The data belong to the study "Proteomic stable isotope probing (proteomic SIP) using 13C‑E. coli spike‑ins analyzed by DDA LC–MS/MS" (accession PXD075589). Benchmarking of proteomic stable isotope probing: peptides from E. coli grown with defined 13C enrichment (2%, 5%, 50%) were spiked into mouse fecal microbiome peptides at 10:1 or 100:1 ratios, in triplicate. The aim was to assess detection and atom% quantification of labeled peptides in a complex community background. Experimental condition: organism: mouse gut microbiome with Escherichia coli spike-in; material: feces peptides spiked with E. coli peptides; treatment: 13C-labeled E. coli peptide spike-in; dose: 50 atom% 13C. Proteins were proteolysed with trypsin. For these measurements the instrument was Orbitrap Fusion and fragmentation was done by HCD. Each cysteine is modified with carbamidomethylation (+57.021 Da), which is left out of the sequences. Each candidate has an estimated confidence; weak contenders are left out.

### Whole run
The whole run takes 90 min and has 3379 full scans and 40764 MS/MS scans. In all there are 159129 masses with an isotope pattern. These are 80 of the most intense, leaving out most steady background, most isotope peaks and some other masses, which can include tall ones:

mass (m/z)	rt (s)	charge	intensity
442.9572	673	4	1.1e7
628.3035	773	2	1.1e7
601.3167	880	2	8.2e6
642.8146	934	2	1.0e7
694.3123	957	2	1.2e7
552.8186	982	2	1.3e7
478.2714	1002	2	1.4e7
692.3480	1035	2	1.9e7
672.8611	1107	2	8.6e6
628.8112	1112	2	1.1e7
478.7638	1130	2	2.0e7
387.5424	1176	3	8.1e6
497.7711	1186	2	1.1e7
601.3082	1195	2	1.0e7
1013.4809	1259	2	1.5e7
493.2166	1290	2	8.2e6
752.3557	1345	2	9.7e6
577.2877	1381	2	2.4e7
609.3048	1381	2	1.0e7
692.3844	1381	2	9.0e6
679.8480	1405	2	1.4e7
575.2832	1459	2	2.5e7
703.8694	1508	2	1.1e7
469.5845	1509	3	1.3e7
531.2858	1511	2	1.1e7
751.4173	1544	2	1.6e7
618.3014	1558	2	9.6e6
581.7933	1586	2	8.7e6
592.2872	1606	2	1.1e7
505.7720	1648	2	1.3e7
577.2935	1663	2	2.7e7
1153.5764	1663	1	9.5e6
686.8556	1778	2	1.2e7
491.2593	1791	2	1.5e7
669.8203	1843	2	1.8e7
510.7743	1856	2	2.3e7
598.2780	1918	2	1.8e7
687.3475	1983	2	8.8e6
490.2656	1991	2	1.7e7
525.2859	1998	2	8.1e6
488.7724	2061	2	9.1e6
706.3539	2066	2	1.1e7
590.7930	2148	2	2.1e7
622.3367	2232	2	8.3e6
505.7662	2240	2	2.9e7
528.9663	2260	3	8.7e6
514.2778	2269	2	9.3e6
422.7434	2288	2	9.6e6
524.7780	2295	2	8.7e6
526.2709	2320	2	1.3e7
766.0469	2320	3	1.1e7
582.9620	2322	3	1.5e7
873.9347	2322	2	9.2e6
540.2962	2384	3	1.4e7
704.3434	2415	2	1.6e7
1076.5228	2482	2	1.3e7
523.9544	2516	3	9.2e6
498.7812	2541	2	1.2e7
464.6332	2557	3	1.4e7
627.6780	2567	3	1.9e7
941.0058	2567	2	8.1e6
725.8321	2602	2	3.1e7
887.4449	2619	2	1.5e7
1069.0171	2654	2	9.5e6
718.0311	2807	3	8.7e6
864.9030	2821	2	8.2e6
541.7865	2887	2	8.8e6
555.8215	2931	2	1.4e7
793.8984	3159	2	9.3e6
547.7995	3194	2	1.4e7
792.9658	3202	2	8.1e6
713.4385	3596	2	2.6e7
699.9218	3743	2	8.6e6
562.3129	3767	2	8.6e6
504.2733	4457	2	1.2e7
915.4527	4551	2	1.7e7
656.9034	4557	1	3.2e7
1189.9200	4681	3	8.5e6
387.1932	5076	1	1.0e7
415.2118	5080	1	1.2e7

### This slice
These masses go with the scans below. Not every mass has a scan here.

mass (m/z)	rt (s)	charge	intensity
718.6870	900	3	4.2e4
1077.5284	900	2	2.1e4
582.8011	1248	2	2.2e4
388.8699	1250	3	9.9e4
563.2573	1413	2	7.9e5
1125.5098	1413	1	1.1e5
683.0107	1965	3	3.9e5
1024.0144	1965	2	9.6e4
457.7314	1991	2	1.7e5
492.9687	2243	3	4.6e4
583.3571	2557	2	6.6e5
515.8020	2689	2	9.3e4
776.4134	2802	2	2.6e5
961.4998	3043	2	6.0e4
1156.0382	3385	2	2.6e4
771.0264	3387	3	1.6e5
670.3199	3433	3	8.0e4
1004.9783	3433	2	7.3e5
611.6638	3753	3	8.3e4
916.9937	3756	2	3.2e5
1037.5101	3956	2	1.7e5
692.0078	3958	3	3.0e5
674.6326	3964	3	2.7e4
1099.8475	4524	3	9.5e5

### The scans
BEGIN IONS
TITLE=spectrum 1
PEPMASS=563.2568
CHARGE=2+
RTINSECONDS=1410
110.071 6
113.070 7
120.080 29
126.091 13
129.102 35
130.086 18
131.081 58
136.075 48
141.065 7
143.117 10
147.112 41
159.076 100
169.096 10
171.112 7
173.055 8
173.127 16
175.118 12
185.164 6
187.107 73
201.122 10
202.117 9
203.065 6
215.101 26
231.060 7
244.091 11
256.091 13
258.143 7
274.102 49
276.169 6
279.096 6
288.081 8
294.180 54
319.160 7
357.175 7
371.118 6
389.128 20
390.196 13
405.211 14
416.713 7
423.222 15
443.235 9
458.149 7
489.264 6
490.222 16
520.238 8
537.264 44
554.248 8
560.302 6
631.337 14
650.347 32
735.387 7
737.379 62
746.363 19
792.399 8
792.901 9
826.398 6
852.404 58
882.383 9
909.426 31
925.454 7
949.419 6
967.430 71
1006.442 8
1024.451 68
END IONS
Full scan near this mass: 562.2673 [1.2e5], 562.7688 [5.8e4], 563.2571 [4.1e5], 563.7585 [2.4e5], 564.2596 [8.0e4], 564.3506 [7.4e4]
Ions assigned:
* 159.076 = b2
* 967.430 = y8
* 1024.451 = y9
* 737.379 = y6
* 131.081 = a2
* 852.404 = y7
* 294.180 = y2
* 274.102 = b3
* 537.264 = y4
* 147.112 = y1
* 129.102 = y1-H2O
* 650.347 = y5
* 120.080 = Imm-F
* 389.128 = b4
* 130.086 = y1-NH3
* 173.127 = internal-SL-CO
* 423.222 = y3
* 405.211 = y3-H2O
* 256.091 = b3-H2O
* 244.091 = internal-NE
* 201.122 = internal-SL
* 520.238 = y4-NH3
* 173.055 = internal-GD
* 288.081 = internal-GDD
* 1006.442 = y9-H2O
* 554.248 = parent-H2O++
* 458.149 = b5-H2O
* 141.065 = b2-H2O
* 231.060 = internal-DD
* 357.175 = internal-LNE
* 949.419 = y8-H2O
* 203.065 = internal-DS
* 276.169 = y2-H2O
* 371.118 = b4-H2O
Assignment: TGDDSLNEFK, 0.99

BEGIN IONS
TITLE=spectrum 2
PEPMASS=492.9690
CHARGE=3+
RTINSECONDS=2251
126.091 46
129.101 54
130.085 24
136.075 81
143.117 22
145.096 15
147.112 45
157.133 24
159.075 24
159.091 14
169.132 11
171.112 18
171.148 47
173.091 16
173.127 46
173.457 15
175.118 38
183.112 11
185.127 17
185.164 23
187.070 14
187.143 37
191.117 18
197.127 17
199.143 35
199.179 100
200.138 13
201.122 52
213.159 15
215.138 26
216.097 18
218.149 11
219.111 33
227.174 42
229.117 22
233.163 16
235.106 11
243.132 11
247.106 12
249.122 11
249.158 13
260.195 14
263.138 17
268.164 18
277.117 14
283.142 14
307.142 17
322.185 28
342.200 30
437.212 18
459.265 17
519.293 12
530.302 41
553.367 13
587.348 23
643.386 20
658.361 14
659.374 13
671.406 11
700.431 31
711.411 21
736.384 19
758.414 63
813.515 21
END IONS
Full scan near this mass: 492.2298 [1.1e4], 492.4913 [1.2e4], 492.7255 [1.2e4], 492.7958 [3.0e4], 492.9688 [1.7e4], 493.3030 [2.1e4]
Ions assigned:
* 129.101 = y1-H2O
* 171.148 = a2
* 147.112 = y1
* 199.143 = b2
* 130.085 = y1-NH3
* 711.411 = y7
* 553.367 = b6
Assignment: VVIIGAGGVGTVVAHK, 0.90

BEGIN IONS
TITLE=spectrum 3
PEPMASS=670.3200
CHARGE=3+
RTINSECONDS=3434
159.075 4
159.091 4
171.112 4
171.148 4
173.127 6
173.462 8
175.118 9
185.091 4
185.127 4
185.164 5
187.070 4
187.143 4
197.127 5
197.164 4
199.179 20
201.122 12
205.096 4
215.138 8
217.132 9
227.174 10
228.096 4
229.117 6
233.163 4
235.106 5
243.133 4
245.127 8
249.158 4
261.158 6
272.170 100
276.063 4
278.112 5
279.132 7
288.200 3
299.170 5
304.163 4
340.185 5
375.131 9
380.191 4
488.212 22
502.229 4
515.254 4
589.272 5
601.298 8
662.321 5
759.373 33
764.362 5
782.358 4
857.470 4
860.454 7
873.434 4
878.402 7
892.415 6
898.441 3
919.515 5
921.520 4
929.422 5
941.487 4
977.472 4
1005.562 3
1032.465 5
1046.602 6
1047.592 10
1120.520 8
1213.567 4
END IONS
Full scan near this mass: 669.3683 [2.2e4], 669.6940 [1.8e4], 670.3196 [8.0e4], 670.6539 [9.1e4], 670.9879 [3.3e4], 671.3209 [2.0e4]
Ions assigned:
* 272.170 = y2
* 759.373 = y7
* 488.212 = internal-ICDV
* 199.179 = a2
* 227.174 = b2
* 217.132 = internal-PF-CO
* 175.118 = y1
* 375.131 = internal-CDV
* 245.127 = internal-PF
* 601.298 = b5
* 878.402 = b7
* 662.321 = y6
* 764.362 = b6
* 1032.465 = y10
* 278.112 = internal-YN
* 515.254 = y5
* 380.191 = y7++
* 977.472 = b8
* 276.063 = internal-CD
* 502.229 = b4
* 159.075 = internal-GT
Assignment: LICDVYNVDGTPFAGDPR, 0.99

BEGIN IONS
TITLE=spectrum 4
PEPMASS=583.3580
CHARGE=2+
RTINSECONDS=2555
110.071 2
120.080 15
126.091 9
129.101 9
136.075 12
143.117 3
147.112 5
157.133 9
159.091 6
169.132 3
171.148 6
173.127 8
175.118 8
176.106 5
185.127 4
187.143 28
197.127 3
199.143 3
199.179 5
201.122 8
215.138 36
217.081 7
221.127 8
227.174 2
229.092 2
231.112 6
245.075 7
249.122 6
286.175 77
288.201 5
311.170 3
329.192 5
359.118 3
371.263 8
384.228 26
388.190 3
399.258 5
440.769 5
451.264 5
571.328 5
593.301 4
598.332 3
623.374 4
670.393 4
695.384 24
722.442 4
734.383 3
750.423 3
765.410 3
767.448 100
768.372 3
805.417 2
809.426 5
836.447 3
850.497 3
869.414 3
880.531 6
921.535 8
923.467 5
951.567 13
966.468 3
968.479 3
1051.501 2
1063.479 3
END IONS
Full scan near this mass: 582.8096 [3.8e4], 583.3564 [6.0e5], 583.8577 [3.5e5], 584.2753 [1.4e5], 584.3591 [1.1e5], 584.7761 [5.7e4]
Ions assigned:
* 767.448 = y7
* 286.175 = b3
* 215.138 = b2
* 187.143 = a2
* 384.228 = y7++
* 951.567 = y9
* 157.133 = internal-LA-CO
* 175.118 = y1
* 371.263 = a4
* 880.531 = y8
* 399.258 = b4
* 329.192 = y3
* 440.769 = y8++
* 571.328 = y5
* 185.127 = internal-LA
* 670.393 = y6
* 197.127 = b2-H2O
* 311.170 = internal-PVN
* 750.423 = y7-NH3
Assignment: TLAIPVNKPGR, 0.99

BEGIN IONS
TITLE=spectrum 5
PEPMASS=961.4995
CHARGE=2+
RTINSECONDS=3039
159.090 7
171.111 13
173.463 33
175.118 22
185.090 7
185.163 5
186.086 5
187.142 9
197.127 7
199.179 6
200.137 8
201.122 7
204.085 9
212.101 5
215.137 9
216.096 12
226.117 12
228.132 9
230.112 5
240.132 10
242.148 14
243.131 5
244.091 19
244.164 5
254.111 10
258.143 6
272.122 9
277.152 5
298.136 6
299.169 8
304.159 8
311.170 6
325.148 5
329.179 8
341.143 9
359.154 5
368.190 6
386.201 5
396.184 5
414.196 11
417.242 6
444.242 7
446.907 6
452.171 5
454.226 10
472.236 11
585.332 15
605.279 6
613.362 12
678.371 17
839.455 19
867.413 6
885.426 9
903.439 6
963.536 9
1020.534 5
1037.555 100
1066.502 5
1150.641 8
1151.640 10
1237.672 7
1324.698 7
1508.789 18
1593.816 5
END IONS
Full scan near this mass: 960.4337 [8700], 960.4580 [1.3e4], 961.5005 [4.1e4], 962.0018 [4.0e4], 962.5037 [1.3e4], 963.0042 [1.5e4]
Ions assigned:
* 1037.555 = y9
* 175.118 = y1
* 244.091 = internal-AGD
* 839.455 = y7
* 1508.789 = y14
* 242.148 = b3
* 171.111 = b2
* 613.362 = y5
* 472.236 = internal-PSSSL
* 414.196 = b5
* 1151.640 = y10 isotope
* 254.111 = internal-PSS-H2O
* 215.137 = internal-LE-CO
* 272.122 = internal-PSS
* 341.143 = internal-AGDP
* 885.426 = b10
* 299.169 = b4
* 304.159 = y2
* 1150.641 = y10
* 185.090 = internal-PS
* 1324.698 = y12
* 197.127 = internal-PV
* 1237.672 = y11
* 201.122 = internal-SL
* 417.242 = y3
* 867.413 = b10-H2O
* 243.131 = internal-LE
* 396.184 = b5-H2O
* 386.201 = a5
* 359.154 = internal-PSSS
* 1020.534 = y9-NH3
Assignment: GIAGDPSSSLPTPEPVLER, 0.99

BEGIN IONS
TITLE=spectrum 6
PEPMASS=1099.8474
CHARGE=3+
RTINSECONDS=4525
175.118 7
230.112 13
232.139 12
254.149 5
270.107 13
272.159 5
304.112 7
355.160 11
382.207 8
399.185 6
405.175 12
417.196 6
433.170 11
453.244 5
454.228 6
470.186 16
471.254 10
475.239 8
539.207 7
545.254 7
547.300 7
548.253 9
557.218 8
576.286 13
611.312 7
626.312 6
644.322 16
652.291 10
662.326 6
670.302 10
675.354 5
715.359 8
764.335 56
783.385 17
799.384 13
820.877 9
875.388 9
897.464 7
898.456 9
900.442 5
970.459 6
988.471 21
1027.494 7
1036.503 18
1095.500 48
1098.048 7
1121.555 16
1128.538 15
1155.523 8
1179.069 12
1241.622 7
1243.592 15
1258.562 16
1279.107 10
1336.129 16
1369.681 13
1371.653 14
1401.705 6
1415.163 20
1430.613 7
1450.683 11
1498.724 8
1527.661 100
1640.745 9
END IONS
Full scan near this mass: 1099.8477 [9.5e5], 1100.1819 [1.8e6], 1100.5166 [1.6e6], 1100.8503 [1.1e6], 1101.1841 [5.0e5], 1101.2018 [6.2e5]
Ions assigned:
* 1527.661 = y13
* 764.335 = y13++
* 1095.500 = y9
* 988.471 = b9
* 470.186 = internal-PEQD
* 644.322 = b6
* 1258.562 = y10
* 270.107 = internal-PGD
* 576.286 = y5
* 232.139 = y2
* 433.170 = internal-PGDY
* 355.160 = internal-PEQ
* 670.302 = internal-PEQDSL
* 548.253 = y9++
* 820.877 = y14++
* 1640.745 = y14
* 875.388 = b8
* 715.359 = b7
* 1155.523 = y20++
* 557.218 = internal-PEQDS
* 475.239 = y4
* 1430.613 = y12
* 545.254 = b5
* 304.112 = b3
* 175.118 = y1
* 626.312 = b6-H2O
* 970.459 = b9-H2O
* 399.185 = b4-H2O
* 417.196 = b4
* 675.354 = y6
Assignment: SDTIQVACIPEQDSLLPGDYPCYVTGWGR, 0.99

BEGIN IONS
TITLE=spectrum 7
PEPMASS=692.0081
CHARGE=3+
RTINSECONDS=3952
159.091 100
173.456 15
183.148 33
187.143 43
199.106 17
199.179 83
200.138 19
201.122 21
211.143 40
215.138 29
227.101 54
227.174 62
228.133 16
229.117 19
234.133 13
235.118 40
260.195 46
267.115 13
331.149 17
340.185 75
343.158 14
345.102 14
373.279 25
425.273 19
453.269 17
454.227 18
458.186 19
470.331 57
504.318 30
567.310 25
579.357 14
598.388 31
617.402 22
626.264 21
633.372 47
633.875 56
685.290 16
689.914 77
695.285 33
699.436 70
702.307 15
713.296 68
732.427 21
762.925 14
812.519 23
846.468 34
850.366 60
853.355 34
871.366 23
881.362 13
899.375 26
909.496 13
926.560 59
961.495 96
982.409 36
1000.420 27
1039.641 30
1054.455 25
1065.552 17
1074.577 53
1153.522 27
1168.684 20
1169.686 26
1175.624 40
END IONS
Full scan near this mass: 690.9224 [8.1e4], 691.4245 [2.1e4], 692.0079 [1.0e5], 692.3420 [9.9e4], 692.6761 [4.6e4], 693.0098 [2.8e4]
Ions assigned:
* 159.091 = Imm-W
* 961.495 = y8
* 713.296 = b6
* 1074.577 = y9
* 260.195 = y2
* 187.143 = y3++
* 1175.624 = y10
* 235.118 = b2
* 982.409 = b8-H2O
* 846.468 = y7
* 695.285 = b6-H2O
* 504.318 = y4
* 1000.420 = b8
* 899.375 = b7
* 373.279 = y3
* 617.402 = y5
* 732.427 = y6
* 626.264 = b5
* 458.186 = internal-LDND
* 331.149 = b3-H2O
* 343.158 = internal-LDN
* 345.102 = internal-DND
* 881.362 = b7-H2O
Assignment: HPNYNSWTLDNDIMLIK, 0.99

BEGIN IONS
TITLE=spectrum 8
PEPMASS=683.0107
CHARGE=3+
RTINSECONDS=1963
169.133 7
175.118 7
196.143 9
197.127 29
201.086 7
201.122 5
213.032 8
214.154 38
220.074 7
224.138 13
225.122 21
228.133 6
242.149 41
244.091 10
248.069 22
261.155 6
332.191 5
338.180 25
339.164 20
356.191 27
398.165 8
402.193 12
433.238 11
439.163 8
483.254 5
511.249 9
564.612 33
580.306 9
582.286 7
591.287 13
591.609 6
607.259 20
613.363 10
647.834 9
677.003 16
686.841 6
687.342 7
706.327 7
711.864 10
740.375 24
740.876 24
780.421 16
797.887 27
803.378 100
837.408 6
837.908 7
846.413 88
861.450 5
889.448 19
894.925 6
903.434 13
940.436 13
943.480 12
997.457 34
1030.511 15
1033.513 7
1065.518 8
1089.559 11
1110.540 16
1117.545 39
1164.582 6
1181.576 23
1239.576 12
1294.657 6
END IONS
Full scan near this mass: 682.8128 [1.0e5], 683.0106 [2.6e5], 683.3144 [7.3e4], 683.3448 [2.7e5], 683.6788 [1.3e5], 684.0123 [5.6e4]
Ions assigned:
* 803.378 = y8
* 242.149 = internal-GAI
* 997.457 = y10
* 740.876 = y16++ isotope
* 740.375 = y16++
* 1181.576 = y12
* 607.259 = y6
* 677.003 = parent-H2O+++
* 1110.540 = y11
* 591.287 = y12++
* 940.436 = y9
* 402.193 = y8++
* 711.864 = y15++
* 647.834 = y13++
* 582.286 = y12-H2O++
* 175.118 = y1
* 706.327 = y7
* 1294.657 = y13
Assignment: AVNPWGGAIALGHPVGCSGAR, 0.90

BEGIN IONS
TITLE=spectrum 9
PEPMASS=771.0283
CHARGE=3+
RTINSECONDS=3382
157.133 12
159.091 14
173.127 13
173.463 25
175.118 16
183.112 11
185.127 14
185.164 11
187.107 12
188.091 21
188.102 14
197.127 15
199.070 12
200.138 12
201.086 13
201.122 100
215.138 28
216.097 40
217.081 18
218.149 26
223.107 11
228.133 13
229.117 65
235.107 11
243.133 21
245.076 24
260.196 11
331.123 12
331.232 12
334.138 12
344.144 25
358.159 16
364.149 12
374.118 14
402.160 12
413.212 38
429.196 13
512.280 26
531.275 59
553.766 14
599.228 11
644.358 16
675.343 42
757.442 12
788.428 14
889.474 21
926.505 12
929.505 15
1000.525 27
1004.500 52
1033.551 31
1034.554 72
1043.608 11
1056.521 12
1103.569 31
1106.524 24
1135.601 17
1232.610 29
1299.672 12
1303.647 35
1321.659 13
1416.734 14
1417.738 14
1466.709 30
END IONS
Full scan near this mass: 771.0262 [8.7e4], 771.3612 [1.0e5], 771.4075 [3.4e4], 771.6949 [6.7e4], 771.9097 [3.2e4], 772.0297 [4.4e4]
Ions assigned:
* 201.122 = a2
* 229.117 = b2
* 1004.500 = y8
* 675.343 = y5
* 413.212 = y3
* 1303.647 = y11
* 1103.569 = y9
* 1466.709 = y12
* 1232.610 = y10
* 512.280 = y4
* 344.144 = b3
* 889.474 = y7
* 788.428 = y6
* 374.118 = internal-EDE
* 364.149 = internal-YAE
Assignment: VEDEEGSVYAEVDTIYVHEK, 0.99

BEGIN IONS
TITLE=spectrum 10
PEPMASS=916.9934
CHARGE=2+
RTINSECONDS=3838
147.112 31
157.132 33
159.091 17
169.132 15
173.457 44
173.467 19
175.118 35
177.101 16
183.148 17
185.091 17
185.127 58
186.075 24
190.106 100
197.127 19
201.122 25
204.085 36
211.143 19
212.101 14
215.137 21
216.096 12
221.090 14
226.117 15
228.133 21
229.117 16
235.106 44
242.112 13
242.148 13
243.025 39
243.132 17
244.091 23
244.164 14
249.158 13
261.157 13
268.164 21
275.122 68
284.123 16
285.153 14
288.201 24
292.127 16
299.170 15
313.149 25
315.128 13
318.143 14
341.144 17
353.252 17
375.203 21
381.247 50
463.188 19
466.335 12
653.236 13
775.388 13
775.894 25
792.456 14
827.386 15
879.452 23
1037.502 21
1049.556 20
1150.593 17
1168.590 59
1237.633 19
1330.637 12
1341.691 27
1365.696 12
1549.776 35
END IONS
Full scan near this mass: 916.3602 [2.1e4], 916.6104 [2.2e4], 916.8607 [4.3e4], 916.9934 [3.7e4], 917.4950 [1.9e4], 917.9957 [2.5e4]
Ions assigned:
* 185.127 = b2
* 381.247 = b4
* 1549.776 = y15
* 175.118 = y1
* 157.132 = a2
* 313.149 = internal-PSGA
* 288.201 = y2
* 879.452 = y7
* 1049.556 = y9
* 1237.633 = y11
* 353.252 = a4
* 1150.593 = y10
* 775.388 = y15++
* 242.112 = internal-PSG
* 216.096 = internal-SGA
* 1365.696 = y13
Assignment: ALVPSGASTGIYEAVELR, 0.99

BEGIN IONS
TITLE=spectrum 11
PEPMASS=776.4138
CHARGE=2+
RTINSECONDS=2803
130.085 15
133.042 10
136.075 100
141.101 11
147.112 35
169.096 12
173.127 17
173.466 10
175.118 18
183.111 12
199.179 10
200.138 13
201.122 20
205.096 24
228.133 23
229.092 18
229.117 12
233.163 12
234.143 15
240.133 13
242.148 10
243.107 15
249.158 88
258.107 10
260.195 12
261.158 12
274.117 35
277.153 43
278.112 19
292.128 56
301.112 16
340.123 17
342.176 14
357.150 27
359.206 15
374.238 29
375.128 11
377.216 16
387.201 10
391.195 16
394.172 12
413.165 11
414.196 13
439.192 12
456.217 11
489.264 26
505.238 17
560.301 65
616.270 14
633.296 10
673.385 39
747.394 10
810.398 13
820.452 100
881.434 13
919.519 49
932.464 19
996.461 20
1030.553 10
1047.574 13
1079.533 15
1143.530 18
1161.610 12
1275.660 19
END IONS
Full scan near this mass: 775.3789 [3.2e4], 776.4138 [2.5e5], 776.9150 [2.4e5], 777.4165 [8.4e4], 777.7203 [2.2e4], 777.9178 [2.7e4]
Ions assigned:
* 820.452 = y7
* 136.075 = Imm-Y
* 249.158 = a2
* 560.301 = y5
* 919.519 = y8
* 277.153 = b2
* 673.385 = y6
* 147.112 = y1
* 374.238 = y3
* 357.150 = internal-NNQ
* 489.264 = y4
* 228.133 = internal-QV
* 278.112 = internal-YN
* 1275.660 = y11
* 229.092 = internal-NN
* 505.238 = b4
* 301.112 = internal-ADN
* 391.195 = b3
* 130.085 = y1-NH3
* 243.107 = internal-NQ
* 616.270 = b5-NH3
* 342.176 = internal-NQV
* 1047.574 = y9
* 200.138 = internal-QV-CO
* 414.196 = internal-IADN
* 233.163 = internal-FI-CO
* 1161.610 = y10
* 260.195 = y2
* 261.158 = internal-FI
* 456.217 = internal-NNQV
* 1030.553 = y9-NH3
* 633.296 = b5
Assignment: LYNNQVFIADNIK, 0.99

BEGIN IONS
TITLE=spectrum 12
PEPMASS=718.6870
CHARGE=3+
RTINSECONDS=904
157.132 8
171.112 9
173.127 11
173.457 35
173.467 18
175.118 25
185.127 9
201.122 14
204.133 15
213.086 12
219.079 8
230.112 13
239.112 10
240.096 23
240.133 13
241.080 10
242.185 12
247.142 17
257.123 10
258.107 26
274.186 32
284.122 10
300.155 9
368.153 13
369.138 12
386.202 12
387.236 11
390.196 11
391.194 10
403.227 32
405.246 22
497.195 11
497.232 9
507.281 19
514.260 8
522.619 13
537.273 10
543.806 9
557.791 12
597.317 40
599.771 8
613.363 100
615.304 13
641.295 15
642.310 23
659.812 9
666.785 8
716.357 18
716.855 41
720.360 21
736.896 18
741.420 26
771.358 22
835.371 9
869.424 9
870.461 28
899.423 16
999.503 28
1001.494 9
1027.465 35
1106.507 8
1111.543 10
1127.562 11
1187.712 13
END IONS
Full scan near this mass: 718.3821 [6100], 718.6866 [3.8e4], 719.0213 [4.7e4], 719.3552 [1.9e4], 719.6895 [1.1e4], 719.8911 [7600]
Ions assigned:
* 613.363 = y5
* 1027.465 = b8
* 274.186 = y2
* 403.227 = y3
* 999.503 = y8
* 870.461 = y7
* 741.420 = y6
* 175.118 = y1
* 642.310 = b5
* 771.358 = b6
* 899.423 = b7
* 240.133 = b2-H2O
* 386.202 = b3
* 1127.562 = y9
* 497.232 = b4-NH3
* 514.260 = b4
Assignment: KEQQQEQQQEEQPLEVR, 0.99

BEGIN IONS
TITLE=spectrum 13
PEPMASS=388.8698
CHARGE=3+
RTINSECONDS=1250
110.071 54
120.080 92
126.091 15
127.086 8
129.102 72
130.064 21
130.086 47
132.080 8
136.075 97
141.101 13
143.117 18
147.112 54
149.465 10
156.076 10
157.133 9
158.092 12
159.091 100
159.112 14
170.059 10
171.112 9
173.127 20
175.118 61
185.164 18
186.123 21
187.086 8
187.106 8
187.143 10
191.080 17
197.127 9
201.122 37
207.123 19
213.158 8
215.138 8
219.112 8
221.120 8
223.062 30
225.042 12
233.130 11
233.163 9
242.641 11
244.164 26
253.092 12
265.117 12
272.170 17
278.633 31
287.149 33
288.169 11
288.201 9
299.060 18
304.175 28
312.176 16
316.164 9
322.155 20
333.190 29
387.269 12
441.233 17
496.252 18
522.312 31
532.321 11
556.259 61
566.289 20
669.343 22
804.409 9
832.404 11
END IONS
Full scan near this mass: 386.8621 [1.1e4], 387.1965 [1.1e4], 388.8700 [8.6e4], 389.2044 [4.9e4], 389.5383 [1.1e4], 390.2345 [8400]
Ions assigned:
* 159.091 = Imm-W
* 136.075 = Imm-Y
* 120.080 = Imm-F
* 129.102 = y1-H2O
* 556.259 = b4
* 110.071 = Imm-H
* 147.112 = y1
* 130.086 = y1-NH3
* 287.149 = b2-NH3
* 278.633 = b4++
* 333.190 = y2
* 304.175 = b2
* 669.343 = b5
* 496.252 = y3
* 441.233 = b3
* 253.092 = internal-HD
* 832.404 = b6
* 316.164 = y2-NH3
* 804.409 = a6
* 221.120 = b3++
Assignment: FRHDLYWK, 0.99

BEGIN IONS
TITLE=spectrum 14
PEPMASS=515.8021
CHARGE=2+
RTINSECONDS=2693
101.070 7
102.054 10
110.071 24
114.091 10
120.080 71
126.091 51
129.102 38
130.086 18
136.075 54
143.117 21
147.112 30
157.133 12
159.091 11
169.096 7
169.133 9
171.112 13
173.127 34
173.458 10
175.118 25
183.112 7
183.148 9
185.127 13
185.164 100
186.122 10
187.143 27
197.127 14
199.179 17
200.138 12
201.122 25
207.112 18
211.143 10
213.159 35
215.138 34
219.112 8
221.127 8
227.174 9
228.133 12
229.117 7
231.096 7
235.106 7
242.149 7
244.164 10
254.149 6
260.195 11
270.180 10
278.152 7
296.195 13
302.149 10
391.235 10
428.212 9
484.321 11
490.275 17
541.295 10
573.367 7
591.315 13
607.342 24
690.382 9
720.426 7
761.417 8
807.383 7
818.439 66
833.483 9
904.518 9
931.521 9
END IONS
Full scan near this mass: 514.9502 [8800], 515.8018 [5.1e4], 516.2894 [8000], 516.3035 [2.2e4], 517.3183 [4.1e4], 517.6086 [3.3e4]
Ions assigned:
* 185.164 = a2
* 818.439 = y8
* 129.102 = y1-H2O
* 213.159 = b2
* 147.112 = y1
* 130.086 = y1-NH3
* 591.315 = y5
* 228.133 = internal-GAV
* 391.235 = y3
* 102.054 = Imm-E
* 270.180 = b3
* 931.521 = y9
* 690.382 = y6
* 761.417 = y7
* 278.152 = y2
* 242.149 = internal-LGA
Assignment: VLGAVAEIMK, 0.99

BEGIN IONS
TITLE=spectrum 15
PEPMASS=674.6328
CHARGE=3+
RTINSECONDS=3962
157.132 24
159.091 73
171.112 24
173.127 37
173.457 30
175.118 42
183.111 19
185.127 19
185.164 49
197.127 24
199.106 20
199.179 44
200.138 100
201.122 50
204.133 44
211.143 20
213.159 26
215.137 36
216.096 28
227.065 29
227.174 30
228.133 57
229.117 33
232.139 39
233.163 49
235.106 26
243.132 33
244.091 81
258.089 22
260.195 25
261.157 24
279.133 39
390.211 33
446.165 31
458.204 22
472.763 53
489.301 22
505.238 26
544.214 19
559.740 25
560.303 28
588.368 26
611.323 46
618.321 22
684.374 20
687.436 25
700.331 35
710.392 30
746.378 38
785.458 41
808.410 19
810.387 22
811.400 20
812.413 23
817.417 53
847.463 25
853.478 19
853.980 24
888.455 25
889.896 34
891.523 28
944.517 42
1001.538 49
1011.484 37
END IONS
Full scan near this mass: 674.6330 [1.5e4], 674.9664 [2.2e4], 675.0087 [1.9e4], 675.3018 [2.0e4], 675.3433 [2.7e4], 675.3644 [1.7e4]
Ions assigned:
* 244.091 = b2
* 159.091 = Imm-W
* 204.133 = y2
* 889.896 = y14++
* 390.211 = y3
* 227.065 = b2-NH3
* 216.096 = a2
* 505.238 = y4
* 618.321 = y5
Assignment: DQCSVEHFQSWIDWGK, 0.90

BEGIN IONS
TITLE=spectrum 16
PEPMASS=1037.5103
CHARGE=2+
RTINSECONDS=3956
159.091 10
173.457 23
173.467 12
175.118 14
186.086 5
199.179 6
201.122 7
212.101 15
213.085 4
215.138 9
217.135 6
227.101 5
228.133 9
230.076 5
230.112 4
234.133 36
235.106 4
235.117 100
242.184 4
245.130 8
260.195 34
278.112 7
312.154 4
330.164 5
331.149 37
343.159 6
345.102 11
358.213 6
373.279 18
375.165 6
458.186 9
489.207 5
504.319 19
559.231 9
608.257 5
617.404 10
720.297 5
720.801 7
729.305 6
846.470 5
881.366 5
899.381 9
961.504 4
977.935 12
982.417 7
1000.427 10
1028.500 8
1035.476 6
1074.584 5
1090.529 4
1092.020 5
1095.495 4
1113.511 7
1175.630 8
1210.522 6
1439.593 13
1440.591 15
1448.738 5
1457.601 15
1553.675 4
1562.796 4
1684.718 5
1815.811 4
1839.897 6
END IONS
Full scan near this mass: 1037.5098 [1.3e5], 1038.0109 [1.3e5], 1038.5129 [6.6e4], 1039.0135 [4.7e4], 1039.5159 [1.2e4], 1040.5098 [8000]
The same neutral mass as scan 7, in a different charge state and at about the same time. Recurring here: that scan's y2, y3, y4, y5, y7, y8, y9 and y10.
Ions assigned:
* 235.117 = b2
* 331.149 = b3-H2O
* 260.195 = y2
* 504.319 = y4
* 373.279 = y3
* 1440.591 = b12-NH3
* 212.101 = internal-PN
* 1457.601 = b12
* 1439.593 = b12-H2O
* 345.102 = internal-DND
* 159.091 = Imm-W
* 1000.427 = b8
* 617.404 = y5
* 215.138 = internal-TL
* 458.186 = internal-LDND
* 899.381 = b7
* 245.130 = internal-IM
* 1175.630 = y10
* 1028.500 = parent-H2O++
* 278.112 = internal-NY
* 720.801 = b12-NH3++
* 982.417 = b8-H2O
* 1113.511 = b9
* 358.213 = internal-IML
* 729.305 = b12++
* 1210.522 = b10-H2O
* 375.165 = internal-PNY
* 1839.897 = y15
* 343.159 = internal-LDN
* 217.135 = internal-IM-CO
* 846.470 = y7
* 489.207 = internal-PNYN
* 230.076 = internal-DN
* 1684.718 = b14-NH3
* 1074.584 = y9
* 720.297 = b12-H2O++
* 330.164 = internal-TLD
* 881.366 = b7-H2O
* 1448.738 = y12
* 608.257 = b5-H2O
* 312.154 = internal-TLD-H2O
* 961.504 = y8
* 1095.495 = b9-H2O
* 242.184 = y2-H2O
* 1562.796 = y13
* 1553.675 = b13-NH3
Assignment: HPNYNSWTLDNDIMLIK, 0.99

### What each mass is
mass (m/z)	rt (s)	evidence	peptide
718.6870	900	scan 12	KEQQQEQQQEEQPLEVR
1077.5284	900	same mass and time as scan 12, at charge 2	KEQQQEQQQEEQPLEVR
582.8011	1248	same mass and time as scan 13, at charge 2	FRHDLYWK
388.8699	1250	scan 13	FRHDLYWK
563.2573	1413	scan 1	TGDDSLNEFK
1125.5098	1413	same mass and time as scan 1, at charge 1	TGDDSLNEFK
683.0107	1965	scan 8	AVNPWGGAIALGHPVGCSGAR
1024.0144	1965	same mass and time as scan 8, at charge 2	AVNPWGGAIALGHPVGCSGAR
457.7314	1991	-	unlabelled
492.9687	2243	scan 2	VVIIGAGGVGTVVAHK
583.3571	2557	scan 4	TLAIPVNKPGR
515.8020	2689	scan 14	VLGAVAEIMK
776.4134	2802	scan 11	LYNNQVFIADNIK
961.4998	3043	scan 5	GIAGDPSSSLPTPEPVLER
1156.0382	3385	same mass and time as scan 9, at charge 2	VEDEEGSVYAEVDTIYVHEK
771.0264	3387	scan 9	VEDEEGSVYAEVDTIYVHEK
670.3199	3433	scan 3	LICDVYNVDGTPFAGDPR
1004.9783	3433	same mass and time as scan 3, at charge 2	LICDVYNVDGTPFAGDPR
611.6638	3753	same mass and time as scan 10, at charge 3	ALVPSGASTGIYEAVELR
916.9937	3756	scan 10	ALVPSGASTGIYEAVELR
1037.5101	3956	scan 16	HPNYNSWTLDNDIMLIK
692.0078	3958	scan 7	HPNYNSWTLDNDIMLIK
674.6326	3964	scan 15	DQCSVEHFQSWIDWGK
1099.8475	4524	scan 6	SDTIQVACIPEQDSLLPGDYPCYVTGWGR